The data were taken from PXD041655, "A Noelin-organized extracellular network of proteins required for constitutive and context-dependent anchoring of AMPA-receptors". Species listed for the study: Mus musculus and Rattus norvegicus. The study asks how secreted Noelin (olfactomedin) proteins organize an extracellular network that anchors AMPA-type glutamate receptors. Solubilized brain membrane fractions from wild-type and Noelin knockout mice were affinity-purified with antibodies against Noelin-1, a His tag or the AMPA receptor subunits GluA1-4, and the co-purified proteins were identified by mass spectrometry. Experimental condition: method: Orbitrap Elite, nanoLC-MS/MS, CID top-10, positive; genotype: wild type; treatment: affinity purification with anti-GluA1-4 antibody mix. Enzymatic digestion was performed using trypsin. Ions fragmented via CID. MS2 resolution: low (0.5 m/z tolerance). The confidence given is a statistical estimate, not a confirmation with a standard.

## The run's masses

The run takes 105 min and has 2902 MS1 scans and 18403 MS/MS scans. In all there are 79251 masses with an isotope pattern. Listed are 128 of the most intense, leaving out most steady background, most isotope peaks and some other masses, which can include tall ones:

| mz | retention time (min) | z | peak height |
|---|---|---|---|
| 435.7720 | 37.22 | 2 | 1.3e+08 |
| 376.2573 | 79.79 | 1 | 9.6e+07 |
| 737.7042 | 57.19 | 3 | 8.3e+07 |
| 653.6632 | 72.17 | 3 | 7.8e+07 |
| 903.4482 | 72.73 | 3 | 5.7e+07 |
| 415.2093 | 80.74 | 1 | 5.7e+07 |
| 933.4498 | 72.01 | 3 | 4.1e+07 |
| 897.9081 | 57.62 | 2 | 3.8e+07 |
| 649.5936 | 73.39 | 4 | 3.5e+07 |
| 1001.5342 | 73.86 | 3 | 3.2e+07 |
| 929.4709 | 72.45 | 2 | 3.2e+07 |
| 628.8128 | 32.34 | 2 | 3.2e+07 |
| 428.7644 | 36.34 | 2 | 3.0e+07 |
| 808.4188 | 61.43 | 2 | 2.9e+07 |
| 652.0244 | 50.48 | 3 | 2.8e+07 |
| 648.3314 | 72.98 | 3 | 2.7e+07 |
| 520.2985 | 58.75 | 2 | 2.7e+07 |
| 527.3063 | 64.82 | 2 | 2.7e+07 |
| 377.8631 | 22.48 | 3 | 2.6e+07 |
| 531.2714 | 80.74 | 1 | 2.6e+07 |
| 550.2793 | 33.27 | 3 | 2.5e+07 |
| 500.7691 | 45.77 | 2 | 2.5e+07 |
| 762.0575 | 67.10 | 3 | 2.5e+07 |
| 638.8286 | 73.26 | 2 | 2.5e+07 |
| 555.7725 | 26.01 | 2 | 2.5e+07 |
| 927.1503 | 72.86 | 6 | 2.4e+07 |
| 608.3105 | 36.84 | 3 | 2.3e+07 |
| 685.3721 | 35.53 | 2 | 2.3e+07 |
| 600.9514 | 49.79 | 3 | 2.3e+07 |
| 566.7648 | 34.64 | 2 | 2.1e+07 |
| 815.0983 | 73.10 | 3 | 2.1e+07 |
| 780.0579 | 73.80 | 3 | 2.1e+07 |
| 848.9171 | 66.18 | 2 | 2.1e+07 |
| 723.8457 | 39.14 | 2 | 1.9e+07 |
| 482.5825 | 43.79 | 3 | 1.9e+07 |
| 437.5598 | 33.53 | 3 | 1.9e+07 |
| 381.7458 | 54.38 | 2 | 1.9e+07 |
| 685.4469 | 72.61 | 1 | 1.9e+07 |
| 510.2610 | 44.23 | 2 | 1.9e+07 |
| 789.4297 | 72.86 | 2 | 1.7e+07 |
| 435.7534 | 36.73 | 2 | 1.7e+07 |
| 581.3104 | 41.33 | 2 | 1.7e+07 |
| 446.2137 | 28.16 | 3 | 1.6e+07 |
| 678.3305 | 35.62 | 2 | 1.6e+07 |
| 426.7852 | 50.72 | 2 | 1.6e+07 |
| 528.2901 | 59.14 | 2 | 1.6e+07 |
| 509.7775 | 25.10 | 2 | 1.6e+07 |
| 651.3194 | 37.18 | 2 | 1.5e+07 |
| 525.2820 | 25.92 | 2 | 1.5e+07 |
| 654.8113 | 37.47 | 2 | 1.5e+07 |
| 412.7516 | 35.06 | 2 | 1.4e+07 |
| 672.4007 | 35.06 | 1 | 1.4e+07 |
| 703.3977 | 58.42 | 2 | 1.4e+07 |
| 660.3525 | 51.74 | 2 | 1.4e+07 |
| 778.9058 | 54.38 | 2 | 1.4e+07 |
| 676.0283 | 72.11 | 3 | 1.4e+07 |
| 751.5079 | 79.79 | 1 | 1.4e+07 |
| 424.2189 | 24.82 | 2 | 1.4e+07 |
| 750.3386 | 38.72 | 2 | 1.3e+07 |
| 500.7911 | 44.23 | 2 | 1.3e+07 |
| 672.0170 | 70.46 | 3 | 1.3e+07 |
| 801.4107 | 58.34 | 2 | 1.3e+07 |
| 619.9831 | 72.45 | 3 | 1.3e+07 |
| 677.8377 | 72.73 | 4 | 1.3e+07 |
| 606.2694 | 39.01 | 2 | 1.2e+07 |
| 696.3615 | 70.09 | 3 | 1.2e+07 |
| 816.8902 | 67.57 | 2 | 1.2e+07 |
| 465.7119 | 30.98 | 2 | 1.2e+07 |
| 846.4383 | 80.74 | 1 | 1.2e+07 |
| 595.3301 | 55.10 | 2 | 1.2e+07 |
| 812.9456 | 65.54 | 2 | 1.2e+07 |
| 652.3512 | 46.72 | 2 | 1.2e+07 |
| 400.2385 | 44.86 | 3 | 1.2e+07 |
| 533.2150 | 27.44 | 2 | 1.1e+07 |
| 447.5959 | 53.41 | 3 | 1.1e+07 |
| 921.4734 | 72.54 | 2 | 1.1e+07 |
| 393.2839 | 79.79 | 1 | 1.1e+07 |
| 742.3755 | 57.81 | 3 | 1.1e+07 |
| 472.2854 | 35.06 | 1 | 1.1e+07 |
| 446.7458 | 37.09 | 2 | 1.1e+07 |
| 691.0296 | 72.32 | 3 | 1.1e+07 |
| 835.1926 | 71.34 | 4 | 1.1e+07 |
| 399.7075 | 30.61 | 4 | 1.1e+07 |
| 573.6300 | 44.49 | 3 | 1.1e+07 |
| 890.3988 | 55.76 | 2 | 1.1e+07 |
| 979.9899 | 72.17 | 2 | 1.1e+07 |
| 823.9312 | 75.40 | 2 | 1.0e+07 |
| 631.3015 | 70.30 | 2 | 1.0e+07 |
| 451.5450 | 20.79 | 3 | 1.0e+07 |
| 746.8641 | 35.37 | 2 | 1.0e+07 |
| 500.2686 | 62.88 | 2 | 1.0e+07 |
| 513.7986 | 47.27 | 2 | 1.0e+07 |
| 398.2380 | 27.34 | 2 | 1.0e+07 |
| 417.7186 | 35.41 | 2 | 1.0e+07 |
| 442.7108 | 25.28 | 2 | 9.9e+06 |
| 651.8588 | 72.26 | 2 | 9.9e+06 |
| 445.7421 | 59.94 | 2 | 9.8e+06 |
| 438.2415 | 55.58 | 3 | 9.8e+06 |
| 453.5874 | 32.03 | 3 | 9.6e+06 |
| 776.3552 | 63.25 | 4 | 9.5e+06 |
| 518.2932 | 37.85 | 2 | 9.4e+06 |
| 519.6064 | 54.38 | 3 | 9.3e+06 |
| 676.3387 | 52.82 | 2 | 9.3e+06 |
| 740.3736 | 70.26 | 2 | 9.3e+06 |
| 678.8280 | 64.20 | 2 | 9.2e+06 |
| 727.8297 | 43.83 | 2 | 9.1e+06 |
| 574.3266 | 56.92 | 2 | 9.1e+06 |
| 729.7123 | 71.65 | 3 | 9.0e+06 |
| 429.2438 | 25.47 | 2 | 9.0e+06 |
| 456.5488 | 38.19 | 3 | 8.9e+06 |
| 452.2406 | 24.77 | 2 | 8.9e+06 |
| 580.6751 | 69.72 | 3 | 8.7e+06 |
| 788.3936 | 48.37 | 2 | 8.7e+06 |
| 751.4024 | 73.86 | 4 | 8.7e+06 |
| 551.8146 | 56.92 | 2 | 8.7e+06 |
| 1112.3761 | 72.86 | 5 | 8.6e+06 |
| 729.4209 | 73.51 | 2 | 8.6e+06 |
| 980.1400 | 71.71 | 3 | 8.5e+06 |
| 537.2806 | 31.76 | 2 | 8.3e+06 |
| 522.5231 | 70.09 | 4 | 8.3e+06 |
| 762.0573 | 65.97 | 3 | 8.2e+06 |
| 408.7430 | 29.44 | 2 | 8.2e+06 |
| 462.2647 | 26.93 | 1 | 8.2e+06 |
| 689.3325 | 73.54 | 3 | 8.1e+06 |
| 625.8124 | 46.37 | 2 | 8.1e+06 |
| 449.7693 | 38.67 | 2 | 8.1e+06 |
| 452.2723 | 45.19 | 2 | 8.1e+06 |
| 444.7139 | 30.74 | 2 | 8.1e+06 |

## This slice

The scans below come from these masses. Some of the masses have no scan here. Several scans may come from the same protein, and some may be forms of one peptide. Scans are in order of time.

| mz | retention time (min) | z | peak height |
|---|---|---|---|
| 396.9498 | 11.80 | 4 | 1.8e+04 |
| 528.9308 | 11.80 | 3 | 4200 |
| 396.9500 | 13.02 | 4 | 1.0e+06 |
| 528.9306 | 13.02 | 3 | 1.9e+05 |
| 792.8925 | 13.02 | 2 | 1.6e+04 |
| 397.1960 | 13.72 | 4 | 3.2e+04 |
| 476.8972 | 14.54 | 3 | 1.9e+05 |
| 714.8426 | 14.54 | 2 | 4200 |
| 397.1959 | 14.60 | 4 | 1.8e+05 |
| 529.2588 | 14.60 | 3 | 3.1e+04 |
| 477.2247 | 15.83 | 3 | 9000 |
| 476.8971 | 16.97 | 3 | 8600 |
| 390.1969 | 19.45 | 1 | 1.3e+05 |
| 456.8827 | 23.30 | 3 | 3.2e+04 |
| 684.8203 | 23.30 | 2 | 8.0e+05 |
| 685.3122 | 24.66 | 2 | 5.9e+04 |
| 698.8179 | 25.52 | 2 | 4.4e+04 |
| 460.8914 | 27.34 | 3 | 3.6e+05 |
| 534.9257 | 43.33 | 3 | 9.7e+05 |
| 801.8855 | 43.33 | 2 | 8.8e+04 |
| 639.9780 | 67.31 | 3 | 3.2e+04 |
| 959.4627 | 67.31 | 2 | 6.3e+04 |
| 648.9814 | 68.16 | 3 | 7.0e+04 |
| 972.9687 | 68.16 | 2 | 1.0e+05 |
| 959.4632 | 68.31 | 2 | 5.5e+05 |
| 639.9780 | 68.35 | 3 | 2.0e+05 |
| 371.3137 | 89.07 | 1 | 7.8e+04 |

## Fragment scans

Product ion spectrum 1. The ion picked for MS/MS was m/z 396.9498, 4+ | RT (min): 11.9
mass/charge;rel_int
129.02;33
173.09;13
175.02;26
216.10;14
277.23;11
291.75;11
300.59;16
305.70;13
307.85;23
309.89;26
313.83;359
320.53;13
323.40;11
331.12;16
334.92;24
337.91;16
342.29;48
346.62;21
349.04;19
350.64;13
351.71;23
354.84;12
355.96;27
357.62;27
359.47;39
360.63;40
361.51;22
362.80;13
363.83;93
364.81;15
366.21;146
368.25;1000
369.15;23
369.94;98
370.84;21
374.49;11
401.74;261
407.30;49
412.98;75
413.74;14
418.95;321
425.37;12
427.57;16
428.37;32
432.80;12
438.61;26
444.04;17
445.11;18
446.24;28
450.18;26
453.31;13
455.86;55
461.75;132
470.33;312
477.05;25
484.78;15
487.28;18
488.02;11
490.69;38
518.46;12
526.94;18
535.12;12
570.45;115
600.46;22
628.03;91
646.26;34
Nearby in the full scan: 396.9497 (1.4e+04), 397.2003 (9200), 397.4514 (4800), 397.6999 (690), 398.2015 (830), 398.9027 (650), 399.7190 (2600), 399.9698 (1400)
Peak labels: y6 2+ = 366.21, y7 2+ = 401.74, y8 2+ = 470.33, y8 3+ = 313.83, y10 2+ = 570.45, b4 = 446.24, b6 = 646.26, y11 2+ or b12 2+ = 628.03
Possible identities:
#1 DSKDSLHANTANRR [very high]

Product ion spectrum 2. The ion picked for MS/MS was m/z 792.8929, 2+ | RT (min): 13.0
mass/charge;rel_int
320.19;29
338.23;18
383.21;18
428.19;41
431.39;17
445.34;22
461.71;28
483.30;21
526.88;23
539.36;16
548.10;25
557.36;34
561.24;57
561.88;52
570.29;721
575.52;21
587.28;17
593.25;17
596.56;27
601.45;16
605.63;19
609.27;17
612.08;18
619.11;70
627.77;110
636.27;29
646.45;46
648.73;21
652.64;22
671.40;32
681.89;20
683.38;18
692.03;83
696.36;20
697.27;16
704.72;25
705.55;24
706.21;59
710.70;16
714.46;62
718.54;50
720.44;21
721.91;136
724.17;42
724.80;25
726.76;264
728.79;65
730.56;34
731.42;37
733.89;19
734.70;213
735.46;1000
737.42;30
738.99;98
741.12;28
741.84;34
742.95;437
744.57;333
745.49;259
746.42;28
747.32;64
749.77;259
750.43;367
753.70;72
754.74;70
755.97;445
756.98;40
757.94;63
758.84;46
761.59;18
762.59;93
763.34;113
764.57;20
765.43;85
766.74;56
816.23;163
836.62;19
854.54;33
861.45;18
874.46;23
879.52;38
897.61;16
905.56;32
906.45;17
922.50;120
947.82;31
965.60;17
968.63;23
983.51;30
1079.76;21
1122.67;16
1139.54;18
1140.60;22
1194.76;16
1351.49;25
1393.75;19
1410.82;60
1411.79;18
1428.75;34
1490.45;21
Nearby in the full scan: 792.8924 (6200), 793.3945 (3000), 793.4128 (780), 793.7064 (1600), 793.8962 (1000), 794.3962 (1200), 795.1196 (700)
Peak labels: y3 = 445.34, y6 = 731.42, y10 2+ = 570.29, y12 2+ = 692.03, y13 2+ = 735.46, b6 = 646.45, b8 = 854.54, b9 = 968.63, b11 = 1140.60, b13 = 1410.82, y6-NH3 = 714.46, y8-NH3 = 922.50, b7-H2O = 765.43, y11 2+ or b12 2+ = 627.77, b13 M+1 = 1411.79
Possible identities:
#1 DSKDSLHANTANRR [very high]

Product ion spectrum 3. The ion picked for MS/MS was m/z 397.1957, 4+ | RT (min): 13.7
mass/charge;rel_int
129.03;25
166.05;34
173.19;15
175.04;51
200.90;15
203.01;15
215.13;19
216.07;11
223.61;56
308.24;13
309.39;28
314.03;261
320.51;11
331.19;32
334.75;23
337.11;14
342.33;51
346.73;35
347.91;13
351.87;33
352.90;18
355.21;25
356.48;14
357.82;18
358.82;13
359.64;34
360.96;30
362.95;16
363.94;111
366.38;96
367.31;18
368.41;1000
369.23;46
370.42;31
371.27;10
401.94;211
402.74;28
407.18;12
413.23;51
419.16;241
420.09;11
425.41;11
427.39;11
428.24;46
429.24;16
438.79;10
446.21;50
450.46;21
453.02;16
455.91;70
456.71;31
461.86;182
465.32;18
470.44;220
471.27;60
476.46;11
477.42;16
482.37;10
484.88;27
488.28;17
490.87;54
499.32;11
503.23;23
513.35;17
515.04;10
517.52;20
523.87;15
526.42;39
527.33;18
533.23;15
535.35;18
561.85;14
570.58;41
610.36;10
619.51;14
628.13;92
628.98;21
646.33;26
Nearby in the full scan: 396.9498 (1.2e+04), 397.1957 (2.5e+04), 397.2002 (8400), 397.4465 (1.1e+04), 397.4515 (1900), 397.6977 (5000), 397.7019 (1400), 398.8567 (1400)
Against scan 1, this peptide measures about 0.98 Da heavier. Recurring here: that scan's b6, y7 2+ and y8 2+.
Peak labels: y7 2+ = 401.94, y8 2+ = 470.44, b6 = 646.33, b3-NH3 or y2-NH3 = 314.03, y8-H2O 2+ or y12 3+ = 461.86
Possible identities:
#1 DSKDSLHANTAN[Deamidated]RR [moderate]
#2 DSKDSLHAN[Deamidated]TANRR [very low]
The fragments leave the site open.

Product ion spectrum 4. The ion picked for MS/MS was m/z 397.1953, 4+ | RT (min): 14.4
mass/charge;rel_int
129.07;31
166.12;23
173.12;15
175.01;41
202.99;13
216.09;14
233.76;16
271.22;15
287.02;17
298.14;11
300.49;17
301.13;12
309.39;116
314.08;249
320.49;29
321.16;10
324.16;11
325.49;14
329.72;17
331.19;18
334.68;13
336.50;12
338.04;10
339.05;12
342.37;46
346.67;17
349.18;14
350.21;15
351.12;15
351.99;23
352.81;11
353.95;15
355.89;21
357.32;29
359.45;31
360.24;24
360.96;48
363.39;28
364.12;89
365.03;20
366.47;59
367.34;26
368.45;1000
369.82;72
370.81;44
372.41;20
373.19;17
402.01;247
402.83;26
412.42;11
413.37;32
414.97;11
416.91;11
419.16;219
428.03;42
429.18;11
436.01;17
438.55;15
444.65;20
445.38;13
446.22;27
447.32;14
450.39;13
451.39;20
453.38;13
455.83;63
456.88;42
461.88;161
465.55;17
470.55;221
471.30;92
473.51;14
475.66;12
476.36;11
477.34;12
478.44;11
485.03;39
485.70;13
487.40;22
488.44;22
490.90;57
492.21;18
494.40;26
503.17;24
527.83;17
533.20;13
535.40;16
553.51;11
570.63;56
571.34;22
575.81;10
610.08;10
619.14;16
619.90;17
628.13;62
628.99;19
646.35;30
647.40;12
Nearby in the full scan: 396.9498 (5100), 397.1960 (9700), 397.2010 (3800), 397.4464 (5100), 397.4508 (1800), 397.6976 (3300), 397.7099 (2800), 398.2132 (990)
Relative to scan 1, this peptide measures about 0.98 Da heavier. Shared peaks include scan 1's b4, b6, y7 2+ and y8 2+.
Peak labels: y5 2+ = 309.39, y7 2+ = 402.01, y8 2+ = 470.55, b4 = 446.22, b6 = 646.35, b3-NH3 or y2-NH3 = 314.08, y8-H2O 2+ or y12 3+ = 461.88, b6 M+1 = 647.40
Possible identities:
#1 DSKDSLHAN[Deamidated]TANRR [low]
#2 DSKDSLHANTAN[Deamidated]RR [low]
The fragments leave the site open.

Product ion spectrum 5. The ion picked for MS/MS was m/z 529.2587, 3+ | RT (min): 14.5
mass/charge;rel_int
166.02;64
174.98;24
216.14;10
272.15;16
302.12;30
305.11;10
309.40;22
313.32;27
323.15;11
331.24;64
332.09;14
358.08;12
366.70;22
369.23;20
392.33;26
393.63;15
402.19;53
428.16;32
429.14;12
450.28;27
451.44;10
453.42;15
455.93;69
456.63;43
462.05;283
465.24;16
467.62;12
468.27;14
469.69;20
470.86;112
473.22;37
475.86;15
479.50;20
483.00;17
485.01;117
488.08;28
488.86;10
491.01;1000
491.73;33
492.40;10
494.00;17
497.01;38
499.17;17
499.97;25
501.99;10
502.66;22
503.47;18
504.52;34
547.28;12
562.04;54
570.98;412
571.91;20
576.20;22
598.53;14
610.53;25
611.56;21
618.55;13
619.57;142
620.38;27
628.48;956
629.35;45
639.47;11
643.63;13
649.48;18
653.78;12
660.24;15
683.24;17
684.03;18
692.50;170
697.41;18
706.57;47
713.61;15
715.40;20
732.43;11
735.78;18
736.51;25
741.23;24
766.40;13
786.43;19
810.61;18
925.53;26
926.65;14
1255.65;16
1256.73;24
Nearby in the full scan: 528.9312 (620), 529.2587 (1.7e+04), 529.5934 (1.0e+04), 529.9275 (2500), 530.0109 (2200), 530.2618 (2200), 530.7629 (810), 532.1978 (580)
Peak labels: y6 2+ = 366.70, y7 2+ = 402.19, y8 2+ = 470.86, y12 2+ = 692.50, y13 3+ = 491.01, b7 2+ = 392.33, b9 2+ = 485.01, b13 2+ = 706.57, y12 3+ or y8-H2O 2+ = 462.05, y10 2+ or b11 2+ = 570.98, b12-H2O 2+ or y11-H2O 2+ = 619.57, y11 2+ or b12 2+ = 628.48
Possible identities:
#1 DSKDSLHANTAN[Deamidated]RR [high]
#2 DSKDSLHAN[Deamidated]TANRR [very low]
The fragments leave the site open.

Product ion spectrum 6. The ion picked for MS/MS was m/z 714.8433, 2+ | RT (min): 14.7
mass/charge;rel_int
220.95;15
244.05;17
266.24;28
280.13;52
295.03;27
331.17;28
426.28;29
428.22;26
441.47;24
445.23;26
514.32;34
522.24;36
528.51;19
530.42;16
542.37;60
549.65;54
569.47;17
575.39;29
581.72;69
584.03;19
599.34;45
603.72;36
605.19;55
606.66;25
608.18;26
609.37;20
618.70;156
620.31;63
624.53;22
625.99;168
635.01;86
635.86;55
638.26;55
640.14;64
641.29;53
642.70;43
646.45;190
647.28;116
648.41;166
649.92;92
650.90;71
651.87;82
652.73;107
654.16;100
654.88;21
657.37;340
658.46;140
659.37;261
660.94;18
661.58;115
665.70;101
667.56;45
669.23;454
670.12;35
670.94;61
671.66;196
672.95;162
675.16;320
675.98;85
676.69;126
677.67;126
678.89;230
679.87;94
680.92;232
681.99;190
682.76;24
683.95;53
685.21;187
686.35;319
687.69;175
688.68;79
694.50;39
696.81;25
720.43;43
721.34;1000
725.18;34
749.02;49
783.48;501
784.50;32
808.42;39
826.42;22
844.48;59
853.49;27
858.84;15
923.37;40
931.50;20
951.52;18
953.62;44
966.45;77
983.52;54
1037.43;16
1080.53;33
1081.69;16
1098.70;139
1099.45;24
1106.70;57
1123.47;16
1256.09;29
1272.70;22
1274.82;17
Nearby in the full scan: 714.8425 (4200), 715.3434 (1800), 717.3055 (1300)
Peak labels: y5 = 575.39, y7 = 783.48, y9 = 983.52, y10 = 1098.70, y12 2+ = 657.37, b3 = 331.17, y10-H2O = 1080.53, y12-H2O 2+ = 648.41, b4-H2O = 428.22, b9-NH3 = 951.52, y6 or b6 = 646.45, y7 M+1 = 784.50
Possible identities:
#1 DSKDSLHANTANR [very high]

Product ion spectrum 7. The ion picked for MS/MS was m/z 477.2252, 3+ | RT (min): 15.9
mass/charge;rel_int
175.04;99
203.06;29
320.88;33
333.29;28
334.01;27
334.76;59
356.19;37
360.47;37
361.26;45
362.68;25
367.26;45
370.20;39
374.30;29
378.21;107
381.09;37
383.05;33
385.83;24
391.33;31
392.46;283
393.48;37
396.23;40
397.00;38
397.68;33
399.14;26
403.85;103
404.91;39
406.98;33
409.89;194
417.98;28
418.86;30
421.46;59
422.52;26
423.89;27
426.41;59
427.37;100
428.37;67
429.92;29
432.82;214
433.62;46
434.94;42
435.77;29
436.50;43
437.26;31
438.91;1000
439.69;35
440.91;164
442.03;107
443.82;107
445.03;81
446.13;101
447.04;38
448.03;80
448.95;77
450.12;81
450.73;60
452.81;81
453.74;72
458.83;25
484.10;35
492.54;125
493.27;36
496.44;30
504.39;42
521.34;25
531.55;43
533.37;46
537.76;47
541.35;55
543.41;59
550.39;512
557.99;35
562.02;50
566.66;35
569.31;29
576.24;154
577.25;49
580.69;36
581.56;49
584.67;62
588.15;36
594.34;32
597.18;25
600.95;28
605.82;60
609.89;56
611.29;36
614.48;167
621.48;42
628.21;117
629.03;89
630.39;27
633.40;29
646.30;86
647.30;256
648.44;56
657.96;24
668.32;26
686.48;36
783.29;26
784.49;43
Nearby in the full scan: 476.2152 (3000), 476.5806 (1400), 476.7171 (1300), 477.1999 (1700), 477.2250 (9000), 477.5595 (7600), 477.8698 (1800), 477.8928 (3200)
Compared with scan 2, this peptide measures about 155.12 Da lighter. Shared peaks include that scan's b6. Shifted by that mass, divided by the ion's charge: that scan's y6 to 576.24 (y5 here), y12 2+ to 614.48 (y11 2+ here).
Peak labels: y1 = 175.04, y5 = 576.24, y6 = 647.30, y10 2+ = 550.39, y11 2+ = 614.48, y11 3+ = 409.89, y12 3+ = 438.91, b2 = 203.06, b4 = 446.13, b6 = 646.30, b7 = 783.29, b7 2+ or y7 2+ = 392.46, b12 2+ or b6-H2O = 628.21, b4 M+1 = 447.04, y5 M+1 = 577.25, y6 M+1 = 648.44
Possible identities:
#1 DSKDSLHANTAN[Deamidated]R [high]

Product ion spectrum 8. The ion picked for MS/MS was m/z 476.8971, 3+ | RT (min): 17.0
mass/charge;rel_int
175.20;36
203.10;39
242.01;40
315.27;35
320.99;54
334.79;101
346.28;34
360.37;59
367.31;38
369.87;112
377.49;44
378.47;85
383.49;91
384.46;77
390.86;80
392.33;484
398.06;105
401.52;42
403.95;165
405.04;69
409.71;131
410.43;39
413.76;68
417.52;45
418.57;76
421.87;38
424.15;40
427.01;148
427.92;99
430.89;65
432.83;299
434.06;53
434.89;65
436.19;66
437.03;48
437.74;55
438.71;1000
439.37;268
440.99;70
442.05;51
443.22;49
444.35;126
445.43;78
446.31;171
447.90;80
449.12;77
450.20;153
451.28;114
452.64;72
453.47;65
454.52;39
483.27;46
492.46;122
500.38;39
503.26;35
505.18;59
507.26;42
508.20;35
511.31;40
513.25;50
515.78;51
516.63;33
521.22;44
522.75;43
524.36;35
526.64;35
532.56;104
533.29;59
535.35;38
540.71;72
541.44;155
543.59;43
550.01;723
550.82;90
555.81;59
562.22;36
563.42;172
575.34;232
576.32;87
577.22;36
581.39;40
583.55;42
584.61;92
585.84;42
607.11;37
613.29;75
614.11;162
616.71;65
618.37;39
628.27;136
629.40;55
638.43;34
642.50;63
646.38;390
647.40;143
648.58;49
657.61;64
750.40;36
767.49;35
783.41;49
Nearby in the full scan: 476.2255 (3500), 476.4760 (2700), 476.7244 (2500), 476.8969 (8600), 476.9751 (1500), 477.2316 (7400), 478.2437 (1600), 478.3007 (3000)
Compared with scan 7, this peptide measures about 0.98 Da lighter. Shared peaks include scan 7's b2, b4, y10 2+, y11 2+, y11 3+ and y12 3+.
Peak labels: y5 = 575.34, y9 2+ = 492.46, y10 2+ = 550.01, y11 2+ = 614.11, y11 3+ = 409.71, y12 3+ = 438.71, b2 = 203.10, b4 = 446.31, b5 = 533.29, y4-NH3 = 444.35, y7 2+ or b7 2+ = 392.33, y6 or b6 = 646.38, y5 M+1 = 576.32
Possible identities:
#1 DSKDSLHANTANR [very high]

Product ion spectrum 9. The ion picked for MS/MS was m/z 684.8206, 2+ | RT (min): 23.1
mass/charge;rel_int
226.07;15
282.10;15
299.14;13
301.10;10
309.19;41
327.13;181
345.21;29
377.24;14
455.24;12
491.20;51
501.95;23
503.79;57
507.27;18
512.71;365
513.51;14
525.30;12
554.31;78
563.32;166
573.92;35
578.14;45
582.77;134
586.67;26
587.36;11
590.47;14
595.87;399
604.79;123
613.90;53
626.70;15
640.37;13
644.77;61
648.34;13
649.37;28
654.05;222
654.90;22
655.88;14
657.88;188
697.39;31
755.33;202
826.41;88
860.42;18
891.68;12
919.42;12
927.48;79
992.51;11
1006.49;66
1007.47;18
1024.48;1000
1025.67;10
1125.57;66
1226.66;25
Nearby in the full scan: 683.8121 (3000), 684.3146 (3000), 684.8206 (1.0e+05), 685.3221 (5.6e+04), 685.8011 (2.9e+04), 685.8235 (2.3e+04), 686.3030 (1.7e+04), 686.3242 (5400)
Peak labels: y3 = 377.24, y4 = 491.20, y6 = 755.33, y7 = 826.41, y8 = 927.48, y9 = 1024.48, y9 2+ = 512.71, y10 = 1125.57, y10 2+ = 563.32, y11 = 1226.66, y11 2+ = 613.90, y12 2+ = 649.37, b4 = 345.21, b10 = 992.51, y9-H2O = 1006.49, y9-H2O 2+ = 503.79, y10-H2O 2+ = 554.31, y11-H2O 2+ = 604.79, b4-H2O = 327.13, b6-H2O = 525.30, b8-H2O = 697.39, b9-H2O = 860.42, y9 M+1 = 1025.67
Possible identities:
#1 AATTPTATYNSDR [very high]

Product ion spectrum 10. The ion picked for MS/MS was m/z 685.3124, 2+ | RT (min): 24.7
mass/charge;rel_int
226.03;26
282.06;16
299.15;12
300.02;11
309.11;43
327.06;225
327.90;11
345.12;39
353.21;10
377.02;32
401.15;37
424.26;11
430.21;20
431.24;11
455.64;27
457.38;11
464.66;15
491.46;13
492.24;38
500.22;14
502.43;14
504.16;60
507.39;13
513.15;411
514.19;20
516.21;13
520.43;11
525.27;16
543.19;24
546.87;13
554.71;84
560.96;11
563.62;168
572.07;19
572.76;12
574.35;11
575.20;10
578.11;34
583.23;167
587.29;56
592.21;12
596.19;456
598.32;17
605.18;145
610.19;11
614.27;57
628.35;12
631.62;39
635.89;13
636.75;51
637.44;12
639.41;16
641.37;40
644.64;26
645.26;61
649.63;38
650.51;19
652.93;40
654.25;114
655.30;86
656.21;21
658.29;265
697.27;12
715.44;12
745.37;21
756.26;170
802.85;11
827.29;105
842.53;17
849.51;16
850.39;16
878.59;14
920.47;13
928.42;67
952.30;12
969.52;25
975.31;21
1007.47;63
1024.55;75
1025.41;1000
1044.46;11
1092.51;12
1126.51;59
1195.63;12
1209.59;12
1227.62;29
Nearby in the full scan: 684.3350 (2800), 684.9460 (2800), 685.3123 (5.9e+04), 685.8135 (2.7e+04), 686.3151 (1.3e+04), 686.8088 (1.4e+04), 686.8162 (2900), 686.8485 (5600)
Compared with scan 9, the neutral mass is about 0.98 Da heavier. The peaks in common include that scan's b4, y3, y9 2+ and y10 2+.
Peak labels: y3 = 377.02, y4 = 492.24, y6 = 756.26, y7 = 827.29, y8 = 928.42, y9 = 1025.41, y9 2+ = 513.15, y10 = 1126.51, y10 2+ = 563.62, y11 = 1227.62, b4 = 345.12, b6 = 543.19, b7 = 614.27, y8-H2O 2+ = 455.64, y9-H2O = 1007.47, y9-H2O 2+ = 504.16, y10-H2O 2+ = 554.71, y11-H2O 2+ = 605.18, b3-H2O = 226.03, b4-H2O = 327.06, b7-H2O = 596.19, b10-H2O = 975.31
Possible identities:
#1 AATTPTATYN[Deamidated]SDR [very high]

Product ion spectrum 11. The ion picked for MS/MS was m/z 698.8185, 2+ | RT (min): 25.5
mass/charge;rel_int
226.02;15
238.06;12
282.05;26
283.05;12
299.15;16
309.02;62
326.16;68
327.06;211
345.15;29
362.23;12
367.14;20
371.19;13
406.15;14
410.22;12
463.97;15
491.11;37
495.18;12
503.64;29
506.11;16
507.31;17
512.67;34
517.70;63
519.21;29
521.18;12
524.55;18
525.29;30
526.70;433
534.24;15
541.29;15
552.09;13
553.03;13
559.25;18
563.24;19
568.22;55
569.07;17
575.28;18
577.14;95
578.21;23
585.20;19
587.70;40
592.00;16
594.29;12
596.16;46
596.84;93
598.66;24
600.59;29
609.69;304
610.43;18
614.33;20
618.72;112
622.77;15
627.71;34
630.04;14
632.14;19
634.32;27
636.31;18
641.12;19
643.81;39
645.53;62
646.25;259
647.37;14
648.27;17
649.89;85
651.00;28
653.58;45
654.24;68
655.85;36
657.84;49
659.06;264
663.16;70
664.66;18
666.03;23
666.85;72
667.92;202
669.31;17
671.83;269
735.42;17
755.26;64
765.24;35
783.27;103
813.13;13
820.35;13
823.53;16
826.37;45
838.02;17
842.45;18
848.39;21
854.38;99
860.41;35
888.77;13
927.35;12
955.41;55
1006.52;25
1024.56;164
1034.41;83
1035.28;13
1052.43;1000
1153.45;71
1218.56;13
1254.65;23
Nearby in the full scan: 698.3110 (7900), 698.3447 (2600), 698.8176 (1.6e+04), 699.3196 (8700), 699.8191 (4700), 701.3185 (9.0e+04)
Relative to scan 9, this peptide measures about 28.00 Da heavier. Shared peaks include scan 9's b4 and y4. Shifted by that mass, divided by the ion's charge: that scan's y6 to 783.27, y7 to 854.38, y8 to 955.41, y9 to 1052.43, y9 2+ to 526.70.
Peak labels: y4 = 491.11, y5 = 654.24, y6 = 783.27, y7 = 854.38, y8 = 955.41, y9 = 1052.43, y9 2+ = 526.70, y10 = 1153.45, y10 2+ = 577.14, y11 = 1254.65, y11 2+ = 627.71, b4 = 345.15, y6-H2O = 765.24, y9-H2O = 1034.41, y11-H2O 2+ = 618.72, b4-H2O = 327.06, b6-H2O = 525.29, y9-H2O M+1 = 1035.28
Possible identities:
#1 AATTPTAT[Formyl]YNSDR [moderate]
#2 AATTPTATYNS[Formyl]DR [very low]
The fragments leave the site open.

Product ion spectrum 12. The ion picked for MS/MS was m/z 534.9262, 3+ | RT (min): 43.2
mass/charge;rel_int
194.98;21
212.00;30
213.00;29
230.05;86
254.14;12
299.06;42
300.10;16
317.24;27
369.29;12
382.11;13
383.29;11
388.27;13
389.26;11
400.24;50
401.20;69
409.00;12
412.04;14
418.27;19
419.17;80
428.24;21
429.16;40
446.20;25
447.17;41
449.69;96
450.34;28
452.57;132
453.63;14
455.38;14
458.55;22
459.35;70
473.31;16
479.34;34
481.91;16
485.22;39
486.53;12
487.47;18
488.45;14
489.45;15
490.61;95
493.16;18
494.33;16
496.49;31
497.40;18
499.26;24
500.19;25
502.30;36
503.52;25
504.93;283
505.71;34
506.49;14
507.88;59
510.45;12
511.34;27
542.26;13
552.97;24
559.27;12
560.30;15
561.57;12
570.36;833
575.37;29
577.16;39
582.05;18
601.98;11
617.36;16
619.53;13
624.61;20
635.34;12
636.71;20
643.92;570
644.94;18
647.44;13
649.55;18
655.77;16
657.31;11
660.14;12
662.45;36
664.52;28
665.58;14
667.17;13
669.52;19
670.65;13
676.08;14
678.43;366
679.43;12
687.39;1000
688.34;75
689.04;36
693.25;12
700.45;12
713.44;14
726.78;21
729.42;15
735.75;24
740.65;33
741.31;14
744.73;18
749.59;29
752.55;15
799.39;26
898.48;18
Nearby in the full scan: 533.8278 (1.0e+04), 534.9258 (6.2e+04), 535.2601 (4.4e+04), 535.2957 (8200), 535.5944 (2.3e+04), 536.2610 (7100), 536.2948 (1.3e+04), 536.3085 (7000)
Peak labels: y5 = 662.45, y6 = 799.39, y6 2+ = 400.24, y7 2+ = 449.69, y9 2+ = 570.36, y10 2+ = 643.92, y11 2+ = 687.39, b2 = 230.05, b3 = 317.24, b5 = 577.16, y8-H2O 2+ = 504.93, y11-H2O 2+ = 678.43, y11-H2O 3+ = 452.57, y12-H2O 3+ = 490.61, b2-H2O = 212.00, b3-H2O = 299.06, b4-H2O = 446.20, b4-NH3 = 447.17
Possible identities:
#1 DNSFLQVHNC[Carbamidomethyl]IQK [very high]

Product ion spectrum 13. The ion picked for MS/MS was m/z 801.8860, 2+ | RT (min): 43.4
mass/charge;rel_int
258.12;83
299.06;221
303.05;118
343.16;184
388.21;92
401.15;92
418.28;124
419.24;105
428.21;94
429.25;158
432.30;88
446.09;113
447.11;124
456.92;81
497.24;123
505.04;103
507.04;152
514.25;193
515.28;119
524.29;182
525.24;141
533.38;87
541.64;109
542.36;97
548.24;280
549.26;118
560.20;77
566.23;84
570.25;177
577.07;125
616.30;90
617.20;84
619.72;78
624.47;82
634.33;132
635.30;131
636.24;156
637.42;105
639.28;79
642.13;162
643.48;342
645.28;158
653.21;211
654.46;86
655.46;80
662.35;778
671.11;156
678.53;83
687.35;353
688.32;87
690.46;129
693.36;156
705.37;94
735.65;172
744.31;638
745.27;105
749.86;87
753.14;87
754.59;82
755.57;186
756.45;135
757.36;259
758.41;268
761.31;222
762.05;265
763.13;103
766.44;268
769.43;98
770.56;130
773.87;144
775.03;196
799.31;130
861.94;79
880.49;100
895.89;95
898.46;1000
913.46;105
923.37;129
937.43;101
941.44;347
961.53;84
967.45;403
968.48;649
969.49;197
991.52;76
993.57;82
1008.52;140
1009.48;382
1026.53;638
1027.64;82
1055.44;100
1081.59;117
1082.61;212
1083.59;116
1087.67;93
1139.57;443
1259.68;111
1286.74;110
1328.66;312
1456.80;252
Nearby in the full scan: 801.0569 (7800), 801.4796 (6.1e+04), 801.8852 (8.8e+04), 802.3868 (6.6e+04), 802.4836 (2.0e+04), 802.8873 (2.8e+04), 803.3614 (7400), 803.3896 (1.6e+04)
Peak labels: y3 = 388.21, y4 = 548.24, y5 = 662.35, y6 = 799.31, y7 = 898.46, y8 = 1026.53, y9 = 1139.57, y10 = 1286.74, y12 2+ = 744.31, b6 = 705.37, b8 = 941.44, b9 = 1055.44, b11 = 1328.66, b12 = 1456.80, y2-NH3 = 258.12, y5-NH3 = 645.28, y8-NH3 = 1009.48, b3-H2O = 299.06, b4-H2O = 446.09, b4-NH3 = 447.11, b5-NH3 = 560.20, b8-H2O = 923.37, y11 2+ or b6-H2O = 687.35, y8 M+1 = 1027.64
Possible identities:
#1 DNSFLQVHNC[Carbamidomethyl]IQK [very high]

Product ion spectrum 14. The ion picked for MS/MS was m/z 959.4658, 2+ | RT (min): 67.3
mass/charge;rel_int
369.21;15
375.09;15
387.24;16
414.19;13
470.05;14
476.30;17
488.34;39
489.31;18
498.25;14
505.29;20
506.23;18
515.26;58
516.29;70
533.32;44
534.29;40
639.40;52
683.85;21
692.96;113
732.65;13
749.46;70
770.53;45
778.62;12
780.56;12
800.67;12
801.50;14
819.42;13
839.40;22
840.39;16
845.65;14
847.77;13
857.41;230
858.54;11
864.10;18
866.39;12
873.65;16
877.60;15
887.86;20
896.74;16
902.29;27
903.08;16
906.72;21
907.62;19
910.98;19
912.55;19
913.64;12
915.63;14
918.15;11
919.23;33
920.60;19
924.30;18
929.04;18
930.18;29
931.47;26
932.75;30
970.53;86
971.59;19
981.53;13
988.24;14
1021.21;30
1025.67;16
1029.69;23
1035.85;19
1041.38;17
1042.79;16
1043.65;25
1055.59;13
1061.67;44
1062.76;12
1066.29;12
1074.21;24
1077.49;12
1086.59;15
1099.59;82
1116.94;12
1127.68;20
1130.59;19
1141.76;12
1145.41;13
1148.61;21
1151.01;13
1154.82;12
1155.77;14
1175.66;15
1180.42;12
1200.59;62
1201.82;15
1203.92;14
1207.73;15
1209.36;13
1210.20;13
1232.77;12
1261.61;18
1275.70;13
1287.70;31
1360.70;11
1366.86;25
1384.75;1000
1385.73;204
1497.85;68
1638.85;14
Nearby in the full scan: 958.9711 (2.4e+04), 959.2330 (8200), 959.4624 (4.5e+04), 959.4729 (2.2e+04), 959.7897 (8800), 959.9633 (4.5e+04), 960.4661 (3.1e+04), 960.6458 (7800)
Peak labels: y5 = 639.40, y6 = 770.53, y7 = 857.41, y8 = 970.53, y9 = 1099.59, y10 = 1200.59, y11 = 1287.70, y12 = 1384.75, y12 2+ = 692.96, y13 = 1497.85, y13 2+ = 749.46, b5 = 534.29, b10 = 1061.67, b11 = 1148.61, y7-H2O = 839.40, y12-H2O = 1366.86, y12-H2O 2+ = 683.85, b5-H2O = 516.29, b9-NH3 = 931.47, b10-H2O = 1043.65, y7 M+1 = 858.54, y8 M+1 = 971.59, b10 M+1 = 1062.76, y12 M+1 = 1385.73
Possible identities:
#1 GFN[Deamidated]TLPSTEISMYTLSR [high]

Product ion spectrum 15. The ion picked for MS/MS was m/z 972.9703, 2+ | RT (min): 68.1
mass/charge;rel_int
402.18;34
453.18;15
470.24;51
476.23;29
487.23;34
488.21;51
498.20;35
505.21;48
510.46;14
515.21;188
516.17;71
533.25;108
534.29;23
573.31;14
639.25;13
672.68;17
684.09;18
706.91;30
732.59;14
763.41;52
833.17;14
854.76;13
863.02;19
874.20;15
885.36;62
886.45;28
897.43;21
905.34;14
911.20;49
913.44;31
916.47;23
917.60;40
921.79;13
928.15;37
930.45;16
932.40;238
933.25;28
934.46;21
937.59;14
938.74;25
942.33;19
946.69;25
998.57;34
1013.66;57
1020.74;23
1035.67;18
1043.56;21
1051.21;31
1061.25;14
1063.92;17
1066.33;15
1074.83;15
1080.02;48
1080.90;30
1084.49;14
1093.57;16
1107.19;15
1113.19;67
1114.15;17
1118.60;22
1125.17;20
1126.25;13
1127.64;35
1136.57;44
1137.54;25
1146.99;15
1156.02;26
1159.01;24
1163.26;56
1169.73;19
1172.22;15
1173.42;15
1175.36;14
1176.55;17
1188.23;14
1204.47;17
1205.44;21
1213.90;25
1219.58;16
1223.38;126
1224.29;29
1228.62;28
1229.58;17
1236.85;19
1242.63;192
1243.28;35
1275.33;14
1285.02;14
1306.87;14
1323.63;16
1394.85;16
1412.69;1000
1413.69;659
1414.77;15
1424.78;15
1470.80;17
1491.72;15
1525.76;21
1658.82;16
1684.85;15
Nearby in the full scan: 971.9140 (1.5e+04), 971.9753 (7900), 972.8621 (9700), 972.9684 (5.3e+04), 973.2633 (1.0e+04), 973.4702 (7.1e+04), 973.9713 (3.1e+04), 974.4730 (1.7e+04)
Peak labels: y4 = 476.23, y7 = 885.36, y8 = 998.57, y9 = 1127.64, y10 = 1228.62, y12 = 1412.69, y12 2+ = 706.91, y13 = 1525.76, y13 2+ = 763.41, b5 = 533.25, b4-H2O = 402.18, b5-H2O = 515.21, b10-NH3 = 1043.56, a5 = 505.21, b5 M+1 = 534.29, y7 M+1 = 886.45, y10 M+1 = 1229.58, y12 M+1 = 1413.69
Possible identities:
#1 GFNTLPSTEIS[Formyl]MYTLSR [high]

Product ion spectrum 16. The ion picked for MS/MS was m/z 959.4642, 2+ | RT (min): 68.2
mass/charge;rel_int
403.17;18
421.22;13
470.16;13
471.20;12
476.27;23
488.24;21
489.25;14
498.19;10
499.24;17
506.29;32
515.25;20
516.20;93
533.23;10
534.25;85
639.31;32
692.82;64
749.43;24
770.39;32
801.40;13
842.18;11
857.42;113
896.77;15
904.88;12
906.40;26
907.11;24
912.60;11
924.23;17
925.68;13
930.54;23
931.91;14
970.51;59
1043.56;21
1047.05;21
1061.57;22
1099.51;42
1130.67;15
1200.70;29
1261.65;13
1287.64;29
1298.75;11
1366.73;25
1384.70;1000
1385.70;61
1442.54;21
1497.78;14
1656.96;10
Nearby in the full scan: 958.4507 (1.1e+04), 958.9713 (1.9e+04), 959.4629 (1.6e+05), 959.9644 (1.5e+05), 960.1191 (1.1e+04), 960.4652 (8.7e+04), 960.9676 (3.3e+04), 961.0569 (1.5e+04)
Same precursor as scan 14. The peaks in common include scan 14's y7, y8, y9, y10, y11, y12, y12 2+ and y13 2+.
Peak labels: y4 = 476.27, y5 = 639.31, y6 = 770.39, y7 = 857.42, y8 = 970.51, y9 = 1099.51, y10 = 1200.70, y11 = 1287.64, y12 = 1384.70, y12 2+ = 692.82, y13 2+ = 749.43, b4 = 421.22, b5 = 534.25, b10 = 1061.57, b13 = 1442.54, y12-H2O = 1366.73, b4-H2O = 403.17, b5-H2O = 516.20, b8-H2O = 801.40, b9-H2O = 930.54, b10-H2O = 1043.56, a5 = 506.29, y12 M+1 = 1385.70
Possible identities:
#1 GFN[Deamidated]TLPSTEISMYTLSR [high]

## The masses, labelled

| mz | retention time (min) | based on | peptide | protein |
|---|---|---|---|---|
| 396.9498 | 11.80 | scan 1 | DSKDSLHANTANRR | Cacng2 |
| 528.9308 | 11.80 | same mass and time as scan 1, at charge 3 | DSKDSLHANTANRR | Cacng2 |
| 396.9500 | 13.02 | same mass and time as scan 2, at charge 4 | DSKDSLHANTANRR | Cacng2 |
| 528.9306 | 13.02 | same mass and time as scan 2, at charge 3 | DSKDSLHANTANRR | Cacng2 |
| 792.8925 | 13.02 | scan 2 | DSKDSLHANTANRR | Cacng2 |
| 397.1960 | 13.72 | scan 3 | DSKDSLHANTAN[Deamidated]RR (site uncertain) | Cacng2 |
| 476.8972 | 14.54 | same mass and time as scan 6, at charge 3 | DSKDSLHANTANR | Cacng2 |
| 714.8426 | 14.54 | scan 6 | DSKDSLHANTANR | Cacng2 |
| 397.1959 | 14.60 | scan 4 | DSKDSLHAN[Deamidated]TANRR (site uncertain) | Cacng2 |
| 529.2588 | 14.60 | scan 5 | DSKDSLHANTAN[Deamidated]RR (site uncertain) | Cacng2 |
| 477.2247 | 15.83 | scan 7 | DSKDSLHANTAN[Deamidated]R | Cacng2 |
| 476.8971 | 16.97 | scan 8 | DSKDSLHANTANR | Cacng2 |
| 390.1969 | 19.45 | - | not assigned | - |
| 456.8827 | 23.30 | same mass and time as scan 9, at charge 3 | AATTPTATYNSDR | Cacng2 |
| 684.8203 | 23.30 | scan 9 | AATTPTATYNSDR | Cacng2 |
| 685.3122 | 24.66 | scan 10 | AATTPTATYN[Deamidated]SDR | Cacng2 |
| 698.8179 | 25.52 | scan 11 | AATTPTAT[Formyl]YNSDR (site uncertain) | Cacng2 |
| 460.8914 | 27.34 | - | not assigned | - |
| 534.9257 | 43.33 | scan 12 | DNSFLQVHNC[Carbamidomethyl]IQK | Cacng2 |
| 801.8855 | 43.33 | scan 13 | DNSFLQVHNC[Carbamidomethyl]IQK | Cacng2 |
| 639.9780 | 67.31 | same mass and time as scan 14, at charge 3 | GFN[Deamidated]TLPSTEISMYTLSR | Cacng2 |
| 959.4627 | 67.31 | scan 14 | GFN[Deamidated]TLPSTEISMYTLSR | Cacng2 |
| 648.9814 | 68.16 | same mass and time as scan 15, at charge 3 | GFNTLPSTEIS[Formyl]MYTLSR | Cacng2 |
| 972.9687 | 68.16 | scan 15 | GFNTLPSTEIS[Formyl]MYTLSR | Cacng2 |
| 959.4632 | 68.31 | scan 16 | GFN[Deamidated]TLPSTEISMYTLSR | Cacng2 |
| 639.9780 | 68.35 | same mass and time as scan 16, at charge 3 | GFN[Deamidated]TLPSTEISMYTLSR | Cacng2 |
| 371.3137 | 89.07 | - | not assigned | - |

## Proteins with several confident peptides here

- Scans 1, 2, 3, 4, 5, 6, 7, 8, 9, 10, 11, 12, 13, 14, 15 and 16: 5 peptides of Voltage-dependent calcium channel gamma-2 subunit (Cacng2, O88602). These scans cover residues 259-275 and 280-319 of its 323 residues.